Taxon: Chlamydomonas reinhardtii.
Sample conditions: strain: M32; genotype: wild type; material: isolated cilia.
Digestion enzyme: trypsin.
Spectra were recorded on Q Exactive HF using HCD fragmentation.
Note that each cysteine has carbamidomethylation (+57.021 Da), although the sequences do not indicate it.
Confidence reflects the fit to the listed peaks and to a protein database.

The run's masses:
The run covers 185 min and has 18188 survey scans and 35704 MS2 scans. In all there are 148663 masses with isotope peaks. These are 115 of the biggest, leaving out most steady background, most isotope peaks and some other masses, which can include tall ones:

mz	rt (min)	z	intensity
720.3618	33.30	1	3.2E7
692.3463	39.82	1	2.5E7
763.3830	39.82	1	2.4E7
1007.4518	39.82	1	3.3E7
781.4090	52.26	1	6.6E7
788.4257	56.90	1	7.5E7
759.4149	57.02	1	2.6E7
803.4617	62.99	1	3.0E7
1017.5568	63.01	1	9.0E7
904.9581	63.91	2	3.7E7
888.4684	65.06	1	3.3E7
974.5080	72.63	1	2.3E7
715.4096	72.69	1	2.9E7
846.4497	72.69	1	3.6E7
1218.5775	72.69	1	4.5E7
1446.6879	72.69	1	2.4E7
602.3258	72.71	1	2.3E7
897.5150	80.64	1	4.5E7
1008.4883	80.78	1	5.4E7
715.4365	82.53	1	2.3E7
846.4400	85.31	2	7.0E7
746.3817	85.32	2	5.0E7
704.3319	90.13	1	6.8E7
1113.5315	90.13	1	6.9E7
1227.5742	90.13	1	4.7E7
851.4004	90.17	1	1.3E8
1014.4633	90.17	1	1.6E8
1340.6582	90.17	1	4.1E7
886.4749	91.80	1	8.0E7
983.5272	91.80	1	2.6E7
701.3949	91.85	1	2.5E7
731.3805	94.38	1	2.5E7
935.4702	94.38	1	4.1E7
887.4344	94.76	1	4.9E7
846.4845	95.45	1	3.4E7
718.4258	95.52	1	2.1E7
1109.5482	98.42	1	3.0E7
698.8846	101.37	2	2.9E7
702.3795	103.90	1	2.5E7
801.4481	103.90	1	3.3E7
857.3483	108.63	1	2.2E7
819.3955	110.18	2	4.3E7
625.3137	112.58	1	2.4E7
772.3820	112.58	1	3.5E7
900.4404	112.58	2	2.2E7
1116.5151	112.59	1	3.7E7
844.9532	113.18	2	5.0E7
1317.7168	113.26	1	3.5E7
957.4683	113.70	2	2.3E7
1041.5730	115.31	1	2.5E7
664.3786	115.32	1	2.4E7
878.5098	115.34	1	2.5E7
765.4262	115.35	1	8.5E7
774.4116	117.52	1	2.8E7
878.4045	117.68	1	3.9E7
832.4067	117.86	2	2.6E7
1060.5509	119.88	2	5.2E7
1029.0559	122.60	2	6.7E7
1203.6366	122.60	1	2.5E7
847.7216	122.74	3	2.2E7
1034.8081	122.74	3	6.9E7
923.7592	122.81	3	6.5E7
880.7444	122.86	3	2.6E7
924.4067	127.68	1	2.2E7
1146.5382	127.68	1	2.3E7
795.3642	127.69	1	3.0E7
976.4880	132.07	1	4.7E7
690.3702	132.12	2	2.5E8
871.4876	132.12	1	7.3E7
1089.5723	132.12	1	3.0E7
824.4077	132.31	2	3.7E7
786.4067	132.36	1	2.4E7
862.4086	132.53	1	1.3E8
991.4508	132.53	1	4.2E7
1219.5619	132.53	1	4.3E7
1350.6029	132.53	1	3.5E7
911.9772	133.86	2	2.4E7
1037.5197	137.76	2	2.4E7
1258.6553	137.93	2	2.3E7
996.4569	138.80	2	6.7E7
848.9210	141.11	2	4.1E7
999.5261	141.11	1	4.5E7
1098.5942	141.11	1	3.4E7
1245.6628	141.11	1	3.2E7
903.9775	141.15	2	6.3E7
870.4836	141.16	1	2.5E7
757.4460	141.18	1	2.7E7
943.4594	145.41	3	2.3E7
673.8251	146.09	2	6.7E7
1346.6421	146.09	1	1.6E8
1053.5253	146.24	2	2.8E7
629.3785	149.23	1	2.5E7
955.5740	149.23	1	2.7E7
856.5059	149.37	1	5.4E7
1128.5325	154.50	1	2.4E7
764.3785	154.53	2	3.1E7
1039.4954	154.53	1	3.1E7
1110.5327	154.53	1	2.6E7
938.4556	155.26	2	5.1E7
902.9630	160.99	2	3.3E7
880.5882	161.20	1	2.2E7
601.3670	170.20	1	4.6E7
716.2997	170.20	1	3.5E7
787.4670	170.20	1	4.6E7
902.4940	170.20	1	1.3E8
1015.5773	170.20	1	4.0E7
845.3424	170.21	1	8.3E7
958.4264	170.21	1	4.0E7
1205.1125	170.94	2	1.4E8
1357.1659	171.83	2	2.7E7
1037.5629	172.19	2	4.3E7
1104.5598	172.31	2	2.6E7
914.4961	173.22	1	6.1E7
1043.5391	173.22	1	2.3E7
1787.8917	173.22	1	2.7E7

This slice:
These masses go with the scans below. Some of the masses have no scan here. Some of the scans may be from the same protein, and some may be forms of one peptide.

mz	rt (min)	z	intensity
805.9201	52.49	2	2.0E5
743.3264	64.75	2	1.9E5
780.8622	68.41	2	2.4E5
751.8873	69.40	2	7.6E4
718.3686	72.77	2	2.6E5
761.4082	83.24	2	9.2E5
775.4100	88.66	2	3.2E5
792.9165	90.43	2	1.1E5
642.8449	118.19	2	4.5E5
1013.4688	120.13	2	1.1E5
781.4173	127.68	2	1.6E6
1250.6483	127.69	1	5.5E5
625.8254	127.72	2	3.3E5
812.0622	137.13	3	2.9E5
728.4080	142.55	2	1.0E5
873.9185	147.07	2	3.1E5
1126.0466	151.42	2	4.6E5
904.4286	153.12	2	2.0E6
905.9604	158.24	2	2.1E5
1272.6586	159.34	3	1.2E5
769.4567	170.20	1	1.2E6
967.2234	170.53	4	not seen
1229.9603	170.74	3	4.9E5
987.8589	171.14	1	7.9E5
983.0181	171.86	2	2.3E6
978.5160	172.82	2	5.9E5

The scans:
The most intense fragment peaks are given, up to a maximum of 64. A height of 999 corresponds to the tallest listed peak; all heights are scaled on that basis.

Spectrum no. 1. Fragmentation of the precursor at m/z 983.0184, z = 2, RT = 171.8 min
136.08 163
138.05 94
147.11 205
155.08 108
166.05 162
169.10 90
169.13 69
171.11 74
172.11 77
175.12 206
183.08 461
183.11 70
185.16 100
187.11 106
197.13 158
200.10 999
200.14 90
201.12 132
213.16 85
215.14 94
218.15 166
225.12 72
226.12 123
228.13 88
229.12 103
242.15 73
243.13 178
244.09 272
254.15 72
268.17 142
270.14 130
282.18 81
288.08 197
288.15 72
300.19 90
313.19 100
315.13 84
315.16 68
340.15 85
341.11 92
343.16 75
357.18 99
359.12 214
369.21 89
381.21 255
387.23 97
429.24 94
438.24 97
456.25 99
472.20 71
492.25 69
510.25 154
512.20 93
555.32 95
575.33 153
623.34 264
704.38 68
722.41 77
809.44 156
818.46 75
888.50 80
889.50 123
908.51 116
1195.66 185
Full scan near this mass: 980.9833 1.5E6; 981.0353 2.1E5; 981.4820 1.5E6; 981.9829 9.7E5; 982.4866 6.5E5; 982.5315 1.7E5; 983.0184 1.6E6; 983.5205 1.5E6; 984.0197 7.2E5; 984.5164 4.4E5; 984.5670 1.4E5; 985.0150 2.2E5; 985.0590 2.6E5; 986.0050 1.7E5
Shortlist:
1. AQLDDGAVSSIVSVLEYAK [0.99]
Source protein: Dynein-1-beta heavy chain, flagellar inner arm I1 complex (DHC10, Q9MBF8)
Ion assignments: {"Y immonium": 136.08, "y1": 147.11, "int VS-18": 169.10, "int AV": 171.11, "a2": 172.11, "b2-17": 183.08, "int IV-28": 185.16, "int VS": 187.11, "b2": 200.10, "y2-18": 200.14, "y2-17": 201.12, "int IV": 213.16, "int LE-28": 215.14, "y2": 218.15, "int LE-18": 225.12, "int GAV": 228.13, "int LD": 229.12, "int QL": 242.15, "int LE": 243.13, "int DGA": 244.09, "int SSI-18": 270.14, "int SIV-18": 282.18, "int DDG": 288.08, "int SSI": 288.15, "int SIV": 300.19, "b3": 313.19, "int GAVS": 315.16, "int DGAV": 343.16, "int QLD": 357.18, "int DDGA": 359.12, "y3": 381.21, "int VSSI": 387.23, "int SVLE": 429.24, "int QLDD": 472.20, "y4-18": 492.25, "y4": 510.25, "y5": 623.34, "y6": 722.41, "y7": 809.44, "y8": 908.51, "y11": 1195.66}

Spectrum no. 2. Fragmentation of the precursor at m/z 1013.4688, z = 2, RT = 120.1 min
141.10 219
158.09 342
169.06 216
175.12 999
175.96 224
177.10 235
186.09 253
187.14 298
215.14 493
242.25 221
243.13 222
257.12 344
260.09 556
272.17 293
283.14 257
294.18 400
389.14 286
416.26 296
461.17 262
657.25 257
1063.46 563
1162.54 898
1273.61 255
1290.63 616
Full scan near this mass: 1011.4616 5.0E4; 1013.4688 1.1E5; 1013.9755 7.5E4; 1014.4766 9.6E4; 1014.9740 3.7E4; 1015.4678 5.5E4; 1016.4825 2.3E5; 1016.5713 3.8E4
Shortlist:
1. DGSFTDIKVEEMEEAAVR [0.90]
Source protein: Dynein-1-beta heavy chain, flagellar inner arm I1 complex (DHC10, Q9MBF8)
Ion assignments: {"y1-17": 158.09, "y1": 175.12, "b3": 260.09, "b4-18": 389.14, "y4": 416.26, "int MEEA": 461.17, "y9": 1063.46, "y10": 1162.54, "y11-17": 1273.61, "y11": 1290.63}

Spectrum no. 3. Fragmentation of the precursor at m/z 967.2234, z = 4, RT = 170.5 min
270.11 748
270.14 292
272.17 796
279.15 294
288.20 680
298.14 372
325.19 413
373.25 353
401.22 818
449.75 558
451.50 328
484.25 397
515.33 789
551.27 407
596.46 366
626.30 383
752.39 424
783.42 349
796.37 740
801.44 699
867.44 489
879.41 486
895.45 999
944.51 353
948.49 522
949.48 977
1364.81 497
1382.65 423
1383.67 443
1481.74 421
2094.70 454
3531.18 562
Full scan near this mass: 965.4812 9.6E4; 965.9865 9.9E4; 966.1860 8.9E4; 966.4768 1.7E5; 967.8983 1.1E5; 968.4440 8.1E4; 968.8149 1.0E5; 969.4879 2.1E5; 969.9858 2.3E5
Shortlist:
1. VHVHTINPLALSNDELYGCFEAATHEWQDGVLAR selected as M+3 [0.40]
2. VHVHTINPLALSN(+0.98)DELYGCFEAATHEWQDGVLAR selected as M+2 [0.20]
A deamidated peptide is hard to tell from a heavier isotope of the unmodified one.
Source protein: Dynein-1-beta heavy chain, flagellar inner arm I1 complex (DHC10, Q9MBF8), if the peptide is right
Ion assignments (top candidate): {"int INP": 325.19, "b7(2+)": 401.22, "b8(2+)": 449.75, "y5": 515.33, "b7-18": 783.42, "b7": 801.44, "y8": 944.51}

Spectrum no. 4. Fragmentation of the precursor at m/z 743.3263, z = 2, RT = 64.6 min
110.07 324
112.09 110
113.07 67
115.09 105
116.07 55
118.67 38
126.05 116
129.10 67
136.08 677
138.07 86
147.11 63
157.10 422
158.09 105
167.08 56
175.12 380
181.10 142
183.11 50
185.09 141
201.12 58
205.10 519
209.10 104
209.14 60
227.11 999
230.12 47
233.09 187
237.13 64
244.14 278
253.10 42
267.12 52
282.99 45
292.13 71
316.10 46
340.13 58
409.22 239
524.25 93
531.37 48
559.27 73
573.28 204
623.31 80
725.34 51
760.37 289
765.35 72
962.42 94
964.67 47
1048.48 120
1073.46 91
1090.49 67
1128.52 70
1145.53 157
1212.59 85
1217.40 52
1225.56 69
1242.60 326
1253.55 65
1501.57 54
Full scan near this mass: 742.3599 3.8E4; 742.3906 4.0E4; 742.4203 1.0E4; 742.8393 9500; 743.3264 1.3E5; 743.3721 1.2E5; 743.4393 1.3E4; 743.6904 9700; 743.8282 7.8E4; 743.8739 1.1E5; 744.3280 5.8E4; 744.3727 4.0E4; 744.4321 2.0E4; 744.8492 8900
Shortlist:
1. TMYQSDHVDFSR [0.99]
Source protein: Uncharacterized protein (CHLRE_01g015850v5, A8HPK6)
Ion assignments: {"H immonium": 110.07, "R-17 immonium": 112.09, "Y immonium": 136.08, "y1-17": 158.09, "y1": 175.12, "a2": 205.10, "int HV-28": 209.14, "b2": 233.09, "int HV": 237.13, "y2-18": 244.14, "int DH": 253.10, "int YQ": 292.13, "int SDH": 340.13, "y3": 409.22, "y4": 524.25, "y5": 623.31, "y6": 760.37, "y9-17": 1073.46, "y9": 1090.49, "y10": 1253.55}

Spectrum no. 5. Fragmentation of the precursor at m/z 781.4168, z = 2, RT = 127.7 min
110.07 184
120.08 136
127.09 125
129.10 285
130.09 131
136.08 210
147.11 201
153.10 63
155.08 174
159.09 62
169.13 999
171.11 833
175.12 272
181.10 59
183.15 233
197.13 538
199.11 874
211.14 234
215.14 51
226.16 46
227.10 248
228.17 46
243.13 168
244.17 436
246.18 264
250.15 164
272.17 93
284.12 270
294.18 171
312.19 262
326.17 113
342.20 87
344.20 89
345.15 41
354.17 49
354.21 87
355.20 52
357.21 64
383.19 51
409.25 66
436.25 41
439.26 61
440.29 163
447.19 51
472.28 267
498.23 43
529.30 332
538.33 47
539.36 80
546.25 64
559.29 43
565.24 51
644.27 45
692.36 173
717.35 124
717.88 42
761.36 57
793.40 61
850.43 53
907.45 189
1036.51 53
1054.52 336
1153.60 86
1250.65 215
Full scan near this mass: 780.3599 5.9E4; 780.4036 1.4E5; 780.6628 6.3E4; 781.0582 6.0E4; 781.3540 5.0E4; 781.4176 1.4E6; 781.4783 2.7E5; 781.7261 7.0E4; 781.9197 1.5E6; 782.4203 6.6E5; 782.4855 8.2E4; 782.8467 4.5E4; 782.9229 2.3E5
Shortlist:
1. TPLPVFGGTYGPEVK [0.99]
Source protein: Dynein-1-beta heavy chain, flagellar inner arm I1 complex (DHC10, Q9MBF8)
Ion assignments: {"F immonium": 120.08, "int GP-28": 127.09, "y1-18": 129.10, "y1-17": 130.09, "Y immonium": 136.08, "y1": 147.11, "int GP": 155.08, "int PV-28": 169.13, "a2": 171.11, "b2-18": 181.10, "int PL-28": 183.15, "int PV": 197.13, "b2": 199.11, "int PL": 211.14, "int PE": 227.10, "y2-18": 228.17, "y2": 246.18, "int GPE": 284.12, "b3-18": 294.18, "b3": 312.19, "int PEV": 326.17, "int PVF": 344.20, "y3-18": 357.21, "int GPEV": 383.19, "b4": 409.25, "y4": 472.28, "y5": 529.30, "int PVFGGT": 559.29, "y6": 692.36, "y7": 793.40, "y8": 850.43, "y9": 907.45, "y10-18": 1036.51, "y10": 1054.52, "y11": 1153.60, "y12": 1250.65}

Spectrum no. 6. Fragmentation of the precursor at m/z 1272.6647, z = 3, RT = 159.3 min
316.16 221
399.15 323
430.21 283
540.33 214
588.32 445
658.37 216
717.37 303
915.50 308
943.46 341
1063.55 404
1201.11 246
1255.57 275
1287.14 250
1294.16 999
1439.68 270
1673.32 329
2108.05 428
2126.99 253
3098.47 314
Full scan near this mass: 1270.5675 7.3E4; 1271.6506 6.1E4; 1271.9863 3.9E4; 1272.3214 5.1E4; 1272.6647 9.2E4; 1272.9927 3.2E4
Shortlist:
1. KQTISVGITSPDGEYLPFANPVITEGRPEEWLNR selected as M+2 [0.55]
Source protein: Dynein-1-beta heavy chain, flagellar inner arm I1 complex (DHC10, Q9MBF8), if the peptide is right
Ion assignments: {"int PFA": 316.16, "int PDGE": 399.15, "y4": 588.32, "y5": 717.37, "y7": 943.46, "y20(2+)": 1201.11, "y22(2+)": 1294.16, "y18-17": 2108.05}

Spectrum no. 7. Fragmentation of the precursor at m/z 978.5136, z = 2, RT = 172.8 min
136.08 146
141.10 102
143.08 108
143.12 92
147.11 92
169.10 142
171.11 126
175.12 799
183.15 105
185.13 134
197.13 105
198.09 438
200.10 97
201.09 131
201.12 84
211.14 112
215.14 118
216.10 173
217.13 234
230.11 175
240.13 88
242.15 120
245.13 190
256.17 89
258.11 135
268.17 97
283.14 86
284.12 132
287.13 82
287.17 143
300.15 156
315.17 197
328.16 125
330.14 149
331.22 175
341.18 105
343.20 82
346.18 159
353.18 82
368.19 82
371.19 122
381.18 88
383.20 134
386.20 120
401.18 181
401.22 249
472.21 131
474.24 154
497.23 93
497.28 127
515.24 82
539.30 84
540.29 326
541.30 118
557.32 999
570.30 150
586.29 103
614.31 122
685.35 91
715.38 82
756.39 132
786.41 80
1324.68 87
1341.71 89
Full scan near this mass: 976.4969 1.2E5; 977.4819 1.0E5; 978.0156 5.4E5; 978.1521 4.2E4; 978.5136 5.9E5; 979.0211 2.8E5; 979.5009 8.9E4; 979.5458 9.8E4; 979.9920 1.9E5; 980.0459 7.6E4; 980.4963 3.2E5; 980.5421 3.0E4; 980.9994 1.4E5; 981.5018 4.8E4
Shortlist:
1. GEKAEAVAEAEAALEGVRR [0.90]
Source protein: Uncharacterized protein (CHLRE_07g336750v5, A0A2K3DKA0)
Ion assignments: {"y1": 175.12, "int AVA": 242.15, "int AAL": 256.17, "a3": 287.17, "int EAV": 300.15, "b3": 315.17, "y2": 331.22, "b4-18": 368.19, "int AEAV": 371.19, "b4": 386.20, "b5-18": 497.23, "b5": 515.24, "b6": 586.29, "b7": 685.35, "b8": 756.39}

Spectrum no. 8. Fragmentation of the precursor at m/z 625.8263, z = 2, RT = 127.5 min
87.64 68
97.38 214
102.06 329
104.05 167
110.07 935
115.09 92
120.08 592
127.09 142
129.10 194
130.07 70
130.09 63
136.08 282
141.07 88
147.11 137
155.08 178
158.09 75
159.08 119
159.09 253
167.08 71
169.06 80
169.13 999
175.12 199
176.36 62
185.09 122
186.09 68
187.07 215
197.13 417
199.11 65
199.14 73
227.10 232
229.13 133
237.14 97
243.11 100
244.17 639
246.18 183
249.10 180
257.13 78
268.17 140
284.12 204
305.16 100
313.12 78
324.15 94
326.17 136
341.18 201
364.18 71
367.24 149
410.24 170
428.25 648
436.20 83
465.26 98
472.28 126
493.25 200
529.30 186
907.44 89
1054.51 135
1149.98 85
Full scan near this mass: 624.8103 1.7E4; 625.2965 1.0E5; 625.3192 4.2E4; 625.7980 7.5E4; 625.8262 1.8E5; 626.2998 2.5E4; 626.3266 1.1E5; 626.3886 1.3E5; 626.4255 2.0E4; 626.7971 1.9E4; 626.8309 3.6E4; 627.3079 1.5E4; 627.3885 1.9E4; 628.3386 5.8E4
Compared with scan 5, this peptide measures about 311.18 Da lighter. Shared peaks include that scan's y1, y2, y4, y5, y9 and y10.
Shortlist:
1. PVFGGTYGPEVK [0.99]
Source protein: Dynein-1-beta heavy chain, flagellar inner arm I1 complex (DHC10, Q9MBF8)
Ion assignments: {"E immonium": 102.06, "F immonium": 120.08, "y1-18": 129.10, "y1-17": 130.09, "Y immonium": 136.08, "y1": 147.11, "a2": 169.13, "b2": 197.13, "y2": 246.18, "int GPE": 284.12, "int PEV": 326.17, "y4": 472.28, "y5": 529.30, "y9": 907.44, "y10": 1054.51}

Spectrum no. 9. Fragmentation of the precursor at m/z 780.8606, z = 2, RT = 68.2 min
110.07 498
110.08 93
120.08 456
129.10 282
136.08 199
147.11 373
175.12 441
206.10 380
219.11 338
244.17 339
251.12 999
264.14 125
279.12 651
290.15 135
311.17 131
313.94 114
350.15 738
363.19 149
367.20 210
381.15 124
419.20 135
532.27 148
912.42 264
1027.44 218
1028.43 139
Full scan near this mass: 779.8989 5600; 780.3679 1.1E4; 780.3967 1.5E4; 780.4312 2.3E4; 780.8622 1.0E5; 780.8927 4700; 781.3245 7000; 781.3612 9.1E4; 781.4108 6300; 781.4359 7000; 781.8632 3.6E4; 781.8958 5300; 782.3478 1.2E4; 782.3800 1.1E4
Shortlist:
1. MFAALDGGHEGGSSPK [0.90]
Source protein: Dynein-1-beta heavy chain, flagellar inner arm I1 complex (DHC10, Q9MBF8)
Ion assignments: {"H immonium": 110.07, "F immonium": 120.08, "y1-18": 129.10, "y1": 147.11, "int FA": 219.11, "y2": 244.17, "a2": 251.12, "b2": 279.12, "int FAA": 290.15, "b3": 350.15, "int GGHE": 381.15, "y9-18(2+)": 419.20, "y6": 532.27, "y10": 912.42, "y11": 1027.44}

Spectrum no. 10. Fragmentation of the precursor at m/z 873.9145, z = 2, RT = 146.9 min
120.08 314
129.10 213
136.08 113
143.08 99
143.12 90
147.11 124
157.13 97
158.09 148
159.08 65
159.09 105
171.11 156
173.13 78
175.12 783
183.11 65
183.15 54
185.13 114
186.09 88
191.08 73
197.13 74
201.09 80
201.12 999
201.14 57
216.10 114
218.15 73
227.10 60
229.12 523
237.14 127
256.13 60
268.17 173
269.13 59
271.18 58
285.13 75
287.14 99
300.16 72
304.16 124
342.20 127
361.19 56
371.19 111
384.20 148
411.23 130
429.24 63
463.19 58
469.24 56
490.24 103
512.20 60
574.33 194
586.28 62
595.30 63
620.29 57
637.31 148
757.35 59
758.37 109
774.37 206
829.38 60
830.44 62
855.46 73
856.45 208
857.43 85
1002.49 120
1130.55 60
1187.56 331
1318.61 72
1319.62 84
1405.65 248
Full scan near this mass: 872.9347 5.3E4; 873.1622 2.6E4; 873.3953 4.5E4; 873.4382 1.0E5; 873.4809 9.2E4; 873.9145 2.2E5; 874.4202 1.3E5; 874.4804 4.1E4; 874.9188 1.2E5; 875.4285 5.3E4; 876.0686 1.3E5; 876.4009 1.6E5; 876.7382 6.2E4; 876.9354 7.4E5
Shortlist:
1. DLLSMGQEVHFWER [0.99]
Source protein: Dynein-1-beta heavy chain, flagellar inner arm I1 complex (DHC10, Q9MBF8)
Ion assignments: {"F immonium": 120.08, "y1-17": 158.09, "W immonium": 159.09, "y1": 175.12, "int GQ": 186.09, "a2": 201.12, "b2": 229.12, "int VH": 237.14, "int HF": 285.13, "y2-17": 287.14, "y2": 304.16, "b3": 342.20, "int VHF": 384.20, "b4-18": 411.23, "b4": 429.24, "y3": 490.24, "y4-17": 620.29, "y4": 637.31, "y5-17": 757.35, "y5": 774.37, "y7": 1002.49, "y8": 1130.55, "y9": 1187.56, "y10": 1318.61, "y10 13C": 1319.62, "y11": 1405.65}

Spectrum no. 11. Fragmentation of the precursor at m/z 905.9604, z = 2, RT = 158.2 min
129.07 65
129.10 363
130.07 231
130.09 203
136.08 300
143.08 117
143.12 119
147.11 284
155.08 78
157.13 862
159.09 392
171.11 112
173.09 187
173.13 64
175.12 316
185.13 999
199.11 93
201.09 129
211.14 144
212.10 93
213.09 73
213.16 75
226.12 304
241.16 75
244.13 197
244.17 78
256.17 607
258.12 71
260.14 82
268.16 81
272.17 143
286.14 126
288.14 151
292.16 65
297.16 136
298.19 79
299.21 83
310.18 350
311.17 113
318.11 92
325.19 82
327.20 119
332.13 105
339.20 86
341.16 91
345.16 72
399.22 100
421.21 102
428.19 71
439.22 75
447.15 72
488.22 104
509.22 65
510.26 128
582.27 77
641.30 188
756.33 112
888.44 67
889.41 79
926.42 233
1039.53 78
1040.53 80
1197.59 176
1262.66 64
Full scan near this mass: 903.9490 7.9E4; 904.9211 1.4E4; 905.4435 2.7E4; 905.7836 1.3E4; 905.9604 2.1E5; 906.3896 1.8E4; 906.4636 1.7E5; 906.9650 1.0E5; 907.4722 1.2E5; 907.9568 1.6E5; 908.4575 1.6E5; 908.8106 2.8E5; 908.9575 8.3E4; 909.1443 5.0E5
Shortlist:
1. AIAATWSALGLDMAEYK [0.99]
Source protein: Dynein-1-beta heavy chain, flagellar inner arm I1 complex (DHC10, Q9MBF8)
Ion assignments: {"y1-18": 129.10, "y1-17": 130.09, "Y immonium": 136.08, "int AA": 143.08, "int LG-28": 143.12, "y1": 147.11, "int AT-18": 155.08, "a2": 157.13, "W immonium": 159.09, "int LG": 171.11, "int AT": 173.09, "b2": 185.13, "int AE": 201.09, "int AAT-18": 226.12, "int AAT": 244.13, "b3": 256.17, "int TW-28": 260.14, "int GLD": 286.14, "int TW": 288.14, "y2-18": 292.16, "a4": 299.21, "y2": 310.18, "int DMA": 318.11, "b4": 327.20, "int MAE": 332.13, "int WSA": 345.16, "int LGLD": 399.22, "y3-18": 421.21, "y3": 439.22, "int DMAE": 447.15, "y4": 510.26, "y5": 641.30, "y6": 756.33, "y8": 926.42, "y9": 1039.53, "y9 13C": 1040.53, "y11": 1197.59}

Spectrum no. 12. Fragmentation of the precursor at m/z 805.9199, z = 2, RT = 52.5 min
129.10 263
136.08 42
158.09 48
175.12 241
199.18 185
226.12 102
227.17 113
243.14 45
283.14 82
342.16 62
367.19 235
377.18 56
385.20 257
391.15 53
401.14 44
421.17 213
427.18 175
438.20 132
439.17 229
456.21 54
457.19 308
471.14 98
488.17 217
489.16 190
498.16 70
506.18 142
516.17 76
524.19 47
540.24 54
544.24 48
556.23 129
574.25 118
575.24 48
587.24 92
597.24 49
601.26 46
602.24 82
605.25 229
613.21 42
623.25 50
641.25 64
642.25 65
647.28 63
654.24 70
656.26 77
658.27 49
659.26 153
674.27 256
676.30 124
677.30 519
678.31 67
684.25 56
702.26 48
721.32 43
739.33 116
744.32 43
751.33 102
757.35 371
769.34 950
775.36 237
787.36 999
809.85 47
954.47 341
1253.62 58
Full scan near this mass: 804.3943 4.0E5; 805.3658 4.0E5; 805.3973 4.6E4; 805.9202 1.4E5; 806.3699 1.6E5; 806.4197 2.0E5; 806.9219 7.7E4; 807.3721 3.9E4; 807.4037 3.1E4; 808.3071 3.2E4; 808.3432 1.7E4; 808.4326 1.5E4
Shortlist:
1. ILMGNKPLTHESDR [0.90]
Source protein: Uncharacterized protein (CHLRE_01g015850v5, A8HPK6)
Ion assignments: {"y1-17": 158.09, "y1": 175.12, "a2": 199.18, "b2": 227.17, "y3": 377.18, "y6": 744.32, "y8": 954.47, "y11": 1253.62}

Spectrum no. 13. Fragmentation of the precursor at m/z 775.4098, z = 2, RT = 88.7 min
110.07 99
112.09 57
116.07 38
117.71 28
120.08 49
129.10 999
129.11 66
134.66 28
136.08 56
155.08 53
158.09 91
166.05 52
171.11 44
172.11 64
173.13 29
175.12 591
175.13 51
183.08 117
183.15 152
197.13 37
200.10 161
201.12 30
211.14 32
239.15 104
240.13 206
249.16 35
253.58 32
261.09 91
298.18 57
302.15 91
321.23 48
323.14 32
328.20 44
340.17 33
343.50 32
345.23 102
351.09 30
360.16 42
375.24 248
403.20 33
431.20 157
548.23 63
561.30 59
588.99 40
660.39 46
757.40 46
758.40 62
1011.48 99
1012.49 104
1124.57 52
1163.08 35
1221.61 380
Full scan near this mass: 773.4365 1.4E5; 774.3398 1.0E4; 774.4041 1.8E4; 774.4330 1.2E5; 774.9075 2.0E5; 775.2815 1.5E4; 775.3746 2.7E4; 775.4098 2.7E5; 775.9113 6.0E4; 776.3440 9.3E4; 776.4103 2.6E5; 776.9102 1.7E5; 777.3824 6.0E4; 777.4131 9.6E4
Shortlist:
1. AQKPLSSFEADISR selected as M+1 [0.99]
Source protein: Dynein-1-beta heavy chain, flagellar inner arm I1 complex (DHC10, Q9MBF8)
Ion assignments: {"R-17 immonium": 112.09, "F immonium": 120.08, "R immonium": 129.11, "y1-17": 158.09, "a2": 172.11, "y1": 175.12, "b2-17": 183.08, "b2": 200.10, "int PLS": 298.18, "b3": 328.20, "y3": 375.24, "y5": 561.30, "y9": 1011.48, "y9 13C": 1012.49, "y10": 1124.57, "y11": 1221.61}

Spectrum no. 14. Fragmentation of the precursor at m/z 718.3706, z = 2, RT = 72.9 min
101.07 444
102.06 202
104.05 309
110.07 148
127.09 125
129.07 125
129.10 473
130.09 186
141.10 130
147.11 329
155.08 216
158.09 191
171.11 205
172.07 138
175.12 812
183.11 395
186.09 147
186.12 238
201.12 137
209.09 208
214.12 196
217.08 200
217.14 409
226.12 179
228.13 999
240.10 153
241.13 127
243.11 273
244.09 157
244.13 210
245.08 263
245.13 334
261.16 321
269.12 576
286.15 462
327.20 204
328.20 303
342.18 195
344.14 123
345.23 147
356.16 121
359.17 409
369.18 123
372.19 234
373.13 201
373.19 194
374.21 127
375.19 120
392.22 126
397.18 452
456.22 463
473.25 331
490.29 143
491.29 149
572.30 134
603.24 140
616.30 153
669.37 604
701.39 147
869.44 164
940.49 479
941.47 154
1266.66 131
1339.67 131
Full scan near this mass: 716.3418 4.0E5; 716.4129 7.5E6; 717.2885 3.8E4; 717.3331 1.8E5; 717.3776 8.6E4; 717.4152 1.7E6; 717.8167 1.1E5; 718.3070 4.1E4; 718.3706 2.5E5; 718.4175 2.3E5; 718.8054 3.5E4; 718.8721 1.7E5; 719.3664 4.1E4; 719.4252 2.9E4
Shortlist:
1. PGNQVAAEPVPSNR [0.99]
Source protein: Guanylate cyclase domain-containing protein (CHLRE_01g030500v5, A0A2K3E6N8)
Ion assignments: {"Q immonium": 101.07, "E immonium": 102.06, "a2": 127.09, "b2": 155.08, "y1-17": 158.09, "y1": 175.12, "a3": 241.13, "b3": 269.12, "int NQV": 342.18, "y3-17": 359.17, "a4": 369.18, "b4": 397.18, "y4-17": 456.22, "y4": 473.25, "y6": 669.37, "y8": 869.44, "y9": 940.49}

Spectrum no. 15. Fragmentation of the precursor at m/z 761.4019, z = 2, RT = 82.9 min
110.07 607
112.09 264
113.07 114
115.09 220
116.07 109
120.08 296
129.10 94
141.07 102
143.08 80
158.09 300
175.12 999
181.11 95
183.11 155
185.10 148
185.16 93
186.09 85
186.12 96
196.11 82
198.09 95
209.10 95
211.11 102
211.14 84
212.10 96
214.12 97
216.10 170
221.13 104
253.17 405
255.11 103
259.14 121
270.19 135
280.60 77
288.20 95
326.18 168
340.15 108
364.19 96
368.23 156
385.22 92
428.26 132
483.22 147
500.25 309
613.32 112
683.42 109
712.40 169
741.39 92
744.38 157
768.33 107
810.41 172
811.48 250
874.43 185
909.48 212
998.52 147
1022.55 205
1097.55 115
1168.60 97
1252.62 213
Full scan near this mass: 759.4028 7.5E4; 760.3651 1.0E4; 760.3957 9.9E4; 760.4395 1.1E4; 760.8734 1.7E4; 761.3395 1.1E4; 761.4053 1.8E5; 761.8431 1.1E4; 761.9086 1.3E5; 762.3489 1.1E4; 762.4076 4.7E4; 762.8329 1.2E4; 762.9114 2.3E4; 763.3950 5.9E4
Shortlist:
1. IRDDLVATNTFTR [0.99]
Source protein: Uncharacterized protein (CHLRE_01g015850v5, A8HPK6)
Ion assignments: {"R-17 immonium": 112.09, "F immonium": 120.08, "y1-17": 158.09, "y1": 175.12, "int TN-18": 198.09, "int TN": 216.10, "b2-17": 253.17, "y2-17": 259.14, "b2": 270.19, "b3": 385.22, "b4-17": 483.22, "b4": 500.25, "b5": 613.32, "b6": 712.40, "y7": 810.41, "y8": 909.48, "b9": 998.52, "y9": 1022.55, "y11": 1252.62}

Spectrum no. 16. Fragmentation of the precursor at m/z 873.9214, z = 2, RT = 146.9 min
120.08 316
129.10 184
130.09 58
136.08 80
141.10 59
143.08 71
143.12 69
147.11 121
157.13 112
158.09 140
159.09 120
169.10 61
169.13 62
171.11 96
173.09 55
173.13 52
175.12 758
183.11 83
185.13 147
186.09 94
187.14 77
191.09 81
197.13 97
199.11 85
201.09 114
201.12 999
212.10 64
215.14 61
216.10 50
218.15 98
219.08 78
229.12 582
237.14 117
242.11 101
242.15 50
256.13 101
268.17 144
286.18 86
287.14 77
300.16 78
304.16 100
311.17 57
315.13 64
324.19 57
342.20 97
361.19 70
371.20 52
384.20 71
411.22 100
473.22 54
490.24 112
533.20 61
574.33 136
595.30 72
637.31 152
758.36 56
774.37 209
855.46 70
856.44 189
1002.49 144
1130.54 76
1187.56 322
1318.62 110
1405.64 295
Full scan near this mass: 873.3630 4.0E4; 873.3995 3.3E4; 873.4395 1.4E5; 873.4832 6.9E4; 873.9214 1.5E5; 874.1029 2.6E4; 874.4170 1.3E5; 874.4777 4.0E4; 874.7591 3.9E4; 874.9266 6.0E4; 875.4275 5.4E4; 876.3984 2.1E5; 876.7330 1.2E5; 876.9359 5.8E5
Same precursor as scan 10 and at about the same time. Shared peaks include scan 10's y3, y4, y5, y7, y8, y9, y10 and y11.
Shortlist:
1. DLLSMGQEVHFWER [0.99]
Source protein: Dynein-1-beta heavy chain, flagellar inner arm I1 complex (DHC10, Q9MBF8)
Ion assignments: {"F immonium": 120.08, "y1-17": 158.09, "W immonium": 159.09, "y1": 175.12, "int GQ": 186.09, "int SM-28": 191.09, "a2": 201.12, "int SM": 219.08, "b2": 229.12, "int VH": 237.14, "y2-17": 287.14, "y2": 304.16, "int GQE": 315.13, "b3-18": 324.19, "b3": 342.20, "int VHF": 384.20, "b4-18": 411.22, "y3-17": 473.22, "y3": 490.24, "y4": 637.31, "y5": 774.37, "y7": 1002.49, "y8": 1130.54, "y9": 1187.56, "y10": 1318.62, "y11": 1405.64}

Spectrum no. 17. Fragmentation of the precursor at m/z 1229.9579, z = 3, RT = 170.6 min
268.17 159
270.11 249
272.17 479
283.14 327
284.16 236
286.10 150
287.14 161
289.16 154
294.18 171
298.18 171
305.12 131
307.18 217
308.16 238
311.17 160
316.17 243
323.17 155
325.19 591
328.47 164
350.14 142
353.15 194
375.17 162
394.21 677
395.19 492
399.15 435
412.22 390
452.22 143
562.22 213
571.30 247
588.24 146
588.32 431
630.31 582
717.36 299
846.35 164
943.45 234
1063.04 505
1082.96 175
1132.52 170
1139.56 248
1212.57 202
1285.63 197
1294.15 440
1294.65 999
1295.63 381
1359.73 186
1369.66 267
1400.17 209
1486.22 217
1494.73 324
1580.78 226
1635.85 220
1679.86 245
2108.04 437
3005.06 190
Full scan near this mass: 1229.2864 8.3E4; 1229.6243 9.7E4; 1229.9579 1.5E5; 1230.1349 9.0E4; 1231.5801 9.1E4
Shortlist:
1. QTISVGITSPDGEYLPFANPVITEGRPEEWLNR selected as M+2 [0.90]
Source protein: Dynein-1-beta heavy chain, flagellar inner arm I1 complex (DHC10, Q9MBF8)
Ion assignments: {"int PDG": 270.11, "int ANP": 283.14, "y2": 289.16, "int NPV": 311.17, "int PFA": 316.17, "b3-18": 325.19, "int GEY": 350.14, "b4-18": 412.22, "y4-17": 571.30, "y4": 588.32, "y5": 717.36, "y7": 943.45, "y18(2+)": 1063.04, "b12-17": 1139.56, "b13": 1285.63, "y22(2+)": 1294.15, "y22(2+) 13C": 1294.65, "y11-17": 1369.66, "y24(2+)": 1400.17, "y13-18": 1580.78, "y18-17": 2108.04}

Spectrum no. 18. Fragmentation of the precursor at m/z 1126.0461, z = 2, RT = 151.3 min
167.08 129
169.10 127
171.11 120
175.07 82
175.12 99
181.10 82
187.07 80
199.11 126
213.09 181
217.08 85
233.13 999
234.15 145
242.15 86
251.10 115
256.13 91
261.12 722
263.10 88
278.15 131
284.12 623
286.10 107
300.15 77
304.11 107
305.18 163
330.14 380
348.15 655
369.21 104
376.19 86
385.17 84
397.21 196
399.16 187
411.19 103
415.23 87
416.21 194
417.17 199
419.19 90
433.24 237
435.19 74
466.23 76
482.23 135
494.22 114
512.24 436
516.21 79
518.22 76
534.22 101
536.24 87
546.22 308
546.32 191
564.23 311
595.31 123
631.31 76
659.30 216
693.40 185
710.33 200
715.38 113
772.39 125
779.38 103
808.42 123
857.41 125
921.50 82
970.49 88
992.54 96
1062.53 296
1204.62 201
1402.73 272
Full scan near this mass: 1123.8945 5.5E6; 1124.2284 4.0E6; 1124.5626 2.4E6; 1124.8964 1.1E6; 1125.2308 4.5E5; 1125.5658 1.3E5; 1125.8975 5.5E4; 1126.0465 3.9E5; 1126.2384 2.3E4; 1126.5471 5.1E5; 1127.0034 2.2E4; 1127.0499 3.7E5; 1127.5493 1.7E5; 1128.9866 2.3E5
Shortlist:
1. DAPYSSEVPTPDALDFIQASK [0.99]
Source protein: Dynein-1-beta heavy chain, flagellar inner arm I1 complex (DHC10, Q9MBF8)
Ion assignments: {"b2": 187.07, "y2": 234.15, "a3": 256.13, "b3": 284.12, "int SSE-18": 286.10, "int DAL": 300.15, "int SSE": 304.11, "y3": 305.18, "int PYS-18": 330.14, "int PYS": 348.15, "int LDF": 376.19, "int TPDA": 385.17, "int PDAL": 397.21, "int PTPD": 411.19, "y4-18": 415.23, "y4-17": 416.21, "int APYS": 419.19, "y4": 433.24, "int PYSS": 435.19, "int PTPDA": 482.23, "int PDALD": 512.24, "b5-18": 516.21, "b5": 534.22, "y5": 546.32, "int PYSSE": 564.23, "int PTPDAL": 595.31, "int PDALDF": 659.30, "y6": 693.40, "y7": 808.42, "y8": 921.50, "y9": 992.54, "y11": 1204.62, "y13": 1402.73}

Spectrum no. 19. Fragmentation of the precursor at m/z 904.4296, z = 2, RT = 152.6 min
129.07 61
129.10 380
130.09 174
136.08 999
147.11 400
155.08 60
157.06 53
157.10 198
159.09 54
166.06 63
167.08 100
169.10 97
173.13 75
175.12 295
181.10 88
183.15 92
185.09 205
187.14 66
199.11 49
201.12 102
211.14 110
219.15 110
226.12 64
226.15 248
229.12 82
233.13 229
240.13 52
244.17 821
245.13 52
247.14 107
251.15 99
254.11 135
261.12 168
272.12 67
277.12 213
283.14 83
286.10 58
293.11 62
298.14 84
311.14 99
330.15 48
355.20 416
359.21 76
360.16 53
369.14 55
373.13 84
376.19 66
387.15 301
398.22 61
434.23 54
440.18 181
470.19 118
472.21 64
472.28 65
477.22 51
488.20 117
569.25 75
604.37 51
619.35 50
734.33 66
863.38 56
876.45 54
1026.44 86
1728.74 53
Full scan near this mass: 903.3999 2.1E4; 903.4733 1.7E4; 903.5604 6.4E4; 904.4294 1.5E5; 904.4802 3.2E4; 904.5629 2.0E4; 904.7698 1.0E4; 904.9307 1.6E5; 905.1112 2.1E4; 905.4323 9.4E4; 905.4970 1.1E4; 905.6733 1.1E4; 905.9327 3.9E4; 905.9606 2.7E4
Shortlist:
1. YPSSDTVFEYFVEPK [0.90]
Source protein: Dynein-1-beta heavy chain, flagellar inner arm I1 complex (DHC10, Q9MBF8)
Ion assignments: {"y1-18": 129.10, "y1-17": 130.09, "Y immonium": 136.08, "y1": 147.11, "y2-18": 226.15, "a2": 233.13, "y2": 244.17, "int PSS-18": 254.11, "b2": 261.12, "int PSS": 272.12, "b3-18": 330.15, "y3-18": 355.20, "int VFE": 376.19, "int PSSD": 387.15, "int FEY": 440.18, "y4": 472.28, "int PSSDT": 488.20, "y5": 619.35, "b9": 1026.44}

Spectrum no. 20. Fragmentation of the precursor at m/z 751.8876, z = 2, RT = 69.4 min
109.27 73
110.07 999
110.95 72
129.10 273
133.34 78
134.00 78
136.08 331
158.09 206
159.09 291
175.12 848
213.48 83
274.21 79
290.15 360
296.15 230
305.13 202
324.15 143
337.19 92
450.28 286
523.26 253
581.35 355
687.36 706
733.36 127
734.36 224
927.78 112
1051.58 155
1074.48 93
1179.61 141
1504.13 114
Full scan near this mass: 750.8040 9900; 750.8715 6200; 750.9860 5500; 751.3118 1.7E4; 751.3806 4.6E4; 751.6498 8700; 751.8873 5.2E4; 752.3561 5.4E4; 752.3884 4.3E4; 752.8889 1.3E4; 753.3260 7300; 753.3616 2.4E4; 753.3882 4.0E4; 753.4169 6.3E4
Shortlist:
1. HWQNLQDHIGVR [0.85]
Source protein: Dynein-1-beta heavy chain, flagellar inner arm I1 complex (DHC10, Q9MBF8)
Ion assignments: {"H immonium": 110.07, "y1-17": 158.09, "W immonium": 159.09, "y1": 175.12, "a2": 296.15, "b2": 324.15, "y5": 581.35, "y10": 1179.61}

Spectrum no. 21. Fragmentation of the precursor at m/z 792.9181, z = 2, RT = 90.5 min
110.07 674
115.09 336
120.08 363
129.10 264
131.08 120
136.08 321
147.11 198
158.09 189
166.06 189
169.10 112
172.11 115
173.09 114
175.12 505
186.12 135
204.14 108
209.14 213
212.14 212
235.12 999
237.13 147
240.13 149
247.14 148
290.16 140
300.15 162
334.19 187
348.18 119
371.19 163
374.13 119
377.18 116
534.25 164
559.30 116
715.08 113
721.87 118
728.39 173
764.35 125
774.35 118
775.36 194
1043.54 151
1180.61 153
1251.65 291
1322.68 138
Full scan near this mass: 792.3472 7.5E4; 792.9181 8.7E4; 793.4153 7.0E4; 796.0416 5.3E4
Shortlist:
1. PHVAHDTITHSTLR [0.80]
Source protein: Uncharacterized protein (CHLRE_01g015850v5, A8HPK6), if the peptide is right
Ion assignments: {"H immonium": 110.07, "y1-17": 158.09, "y1": 175.12, "b2": 235.12, "b3": 334.19, "y9": 1043.54, "y10": 1180.61, "y11": 1251.65}

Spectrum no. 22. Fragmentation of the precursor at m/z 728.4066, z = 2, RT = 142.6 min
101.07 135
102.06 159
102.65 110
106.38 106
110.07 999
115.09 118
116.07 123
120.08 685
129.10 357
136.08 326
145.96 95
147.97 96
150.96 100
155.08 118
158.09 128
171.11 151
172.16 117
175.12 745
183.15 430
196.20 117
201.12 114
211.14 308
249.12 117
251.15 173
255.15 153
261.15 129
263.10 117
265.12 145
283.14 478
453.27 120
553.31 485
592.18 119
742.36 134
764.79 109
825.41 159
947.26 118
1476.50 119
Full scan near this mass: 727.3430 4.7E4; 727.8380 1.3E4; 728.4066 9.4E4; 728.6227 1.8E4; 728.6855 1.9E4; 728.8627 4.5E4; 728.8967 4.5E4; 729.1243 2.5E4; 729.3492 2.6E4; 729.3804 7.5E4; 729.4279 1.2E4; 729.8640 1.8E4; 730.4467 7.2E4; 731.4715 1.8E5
Shortlist: no confident match

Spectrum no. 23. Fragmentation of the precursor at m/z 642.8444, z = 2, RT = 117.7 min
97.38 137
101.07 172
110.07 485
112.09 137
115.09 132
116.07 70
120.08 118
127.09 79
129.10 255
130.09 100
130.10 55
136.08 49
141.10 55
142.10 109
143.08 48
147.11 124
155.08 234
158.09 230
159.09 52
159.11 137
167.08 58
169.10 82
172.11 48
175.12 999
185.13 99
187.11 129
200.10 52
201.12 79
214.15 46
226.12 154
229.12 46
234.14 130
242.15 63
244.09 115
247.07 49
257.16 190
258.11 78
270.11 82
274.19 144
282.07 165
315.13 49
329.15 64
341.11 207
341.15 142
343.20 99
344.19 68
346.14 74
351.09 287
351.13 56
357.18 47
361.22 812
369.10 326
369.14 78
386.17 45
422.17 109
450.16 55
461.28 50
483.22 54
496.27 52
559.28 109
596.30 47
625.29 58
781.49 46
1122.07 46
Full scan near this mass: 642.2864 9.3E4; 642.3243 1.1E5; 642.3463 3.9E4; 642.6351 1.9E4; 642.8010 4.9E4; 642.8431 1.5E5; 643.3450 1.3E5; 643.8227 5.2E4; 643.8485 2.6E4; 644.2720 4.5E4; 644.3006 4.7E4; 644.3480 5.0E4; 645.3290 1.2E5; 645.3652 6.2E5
Shortlist:
1. PGADAAIIDQVSK [0.90]
Source protein: Dynein-1-beta heavy chain, flagellar inner arm I1 complex (DHC10, Q9MBF8)
Ion assignments: {"Q immonium": 101.07, "a2": 127.09, "y1-18": 129.10, "y1-17": 130.09, "y1": 147.11, "b2": 155.08, "b3": 226.12, "y2": 234.14, "b4": 341.15, "y4": 461.28, "b6": 483.22, "b7": 596.30}

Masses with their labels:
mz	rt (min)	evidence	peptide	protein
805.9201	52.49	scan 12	ILMGNKPLTHESDR	Uncharacterized protein (A8HPK6)
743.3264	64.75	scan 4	TMYQSDHVDFSR	Uncharacterized protein (A8HPK6)
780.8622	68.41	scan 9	MFAALDGGHEGGSSPK	DHC10
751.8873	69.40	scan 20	HWQNLQDHIGVR	DHC10
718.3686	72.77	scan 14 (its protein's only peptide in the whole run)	PGNQVAAEPVPSNR	Guanylate cyclase domain-containing protein (A0A2K3E6N8) (rests on one peptide)
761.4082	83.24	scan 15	IRDDLVATNTFTR	Uncharacterized protein (A8HPK6)
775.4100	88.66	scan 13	AQKPLSSFEADISR selected as M+1	DHC10
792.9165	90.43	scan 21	PHVAHDTITHSTLR (uncertain)	Uncharacterized protein (A8HPK6), if the peptide is right
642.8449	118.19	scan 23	PGADAAIIDQVSK	DHC10
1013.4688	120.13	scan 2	DGSFTDIKVEEMEEAAVR	DHC10
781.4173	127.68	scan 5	TPLPVFGGTYGPEVK	DHC10
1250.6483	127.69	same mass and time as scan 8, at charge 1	PVFGGTYGPEVK	DHC10
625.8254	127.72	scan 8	PVFGGTYGPEVK	DHC10
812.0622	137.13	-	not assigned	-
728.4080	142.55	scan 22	not assigned	-
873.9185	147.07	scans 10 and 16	DLLSMGQEVHFWER	DHC10
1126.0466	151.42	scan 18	DAPYSSEVPTPDALDFIQASK	DHC10
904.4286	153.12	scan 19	YPSSDTVFEYFVEPK	DHC10
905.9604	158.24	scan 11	AIAATWSALGLDMAEYK	DHC10
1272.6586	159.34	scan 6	KQTISVGITSPDGEYLPFANPVITEGRPEEWLNR selected as M+2 (uncertain)	DHC10, if the peptide is right
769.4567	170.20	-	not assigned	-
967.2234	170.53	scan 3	VHVHTINPLALSNDELYGCFEAATHEWQDGVLAR selected as M+3 (only a guess)	DHC10, if the peptide is right
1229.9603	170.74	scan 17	QTISVGITSPDGEYLPFANPVITEGRPEEWLNR selected as M+2	DHC10
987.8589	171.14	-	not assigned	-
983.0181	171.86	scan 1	AQLDDGAVSSIVSVLEYAK	DHC10
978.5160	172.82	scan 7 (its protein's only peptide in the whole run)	GEKAEAVAEAEAALEGVRR	Uncharacterized protein (A0A2K3DKA0) (rests on one peptide)

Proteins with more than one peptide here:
- Scans 1, 2, 5, 8, 9, 10, 11, 13, 16, 17, 18, 19, 20 and 23: 13 peptides of Dynein-1-beta heavy chain, flagellar inner arm I1 complex (DHC10, Q9MBF8). These scans cover residues 68-83, 252-270, 443-457, 675-688, 1029-1042, 1219-1239, 1298-1315, 1362-1373, 1417-1433, 1626-1658, 2294-2306 and 2429-2443 of its 4513 residues. Scans 3 and 6 may belong here too.
- Scans 4, 12 and 15: 3 peptides of Uncharacterized protein (CHLRE_01g015850v5, A8HPK6). These scans cover residues 262-275, 279-291 and 295-306 of its 312 residues. Scan 21 may belong here too.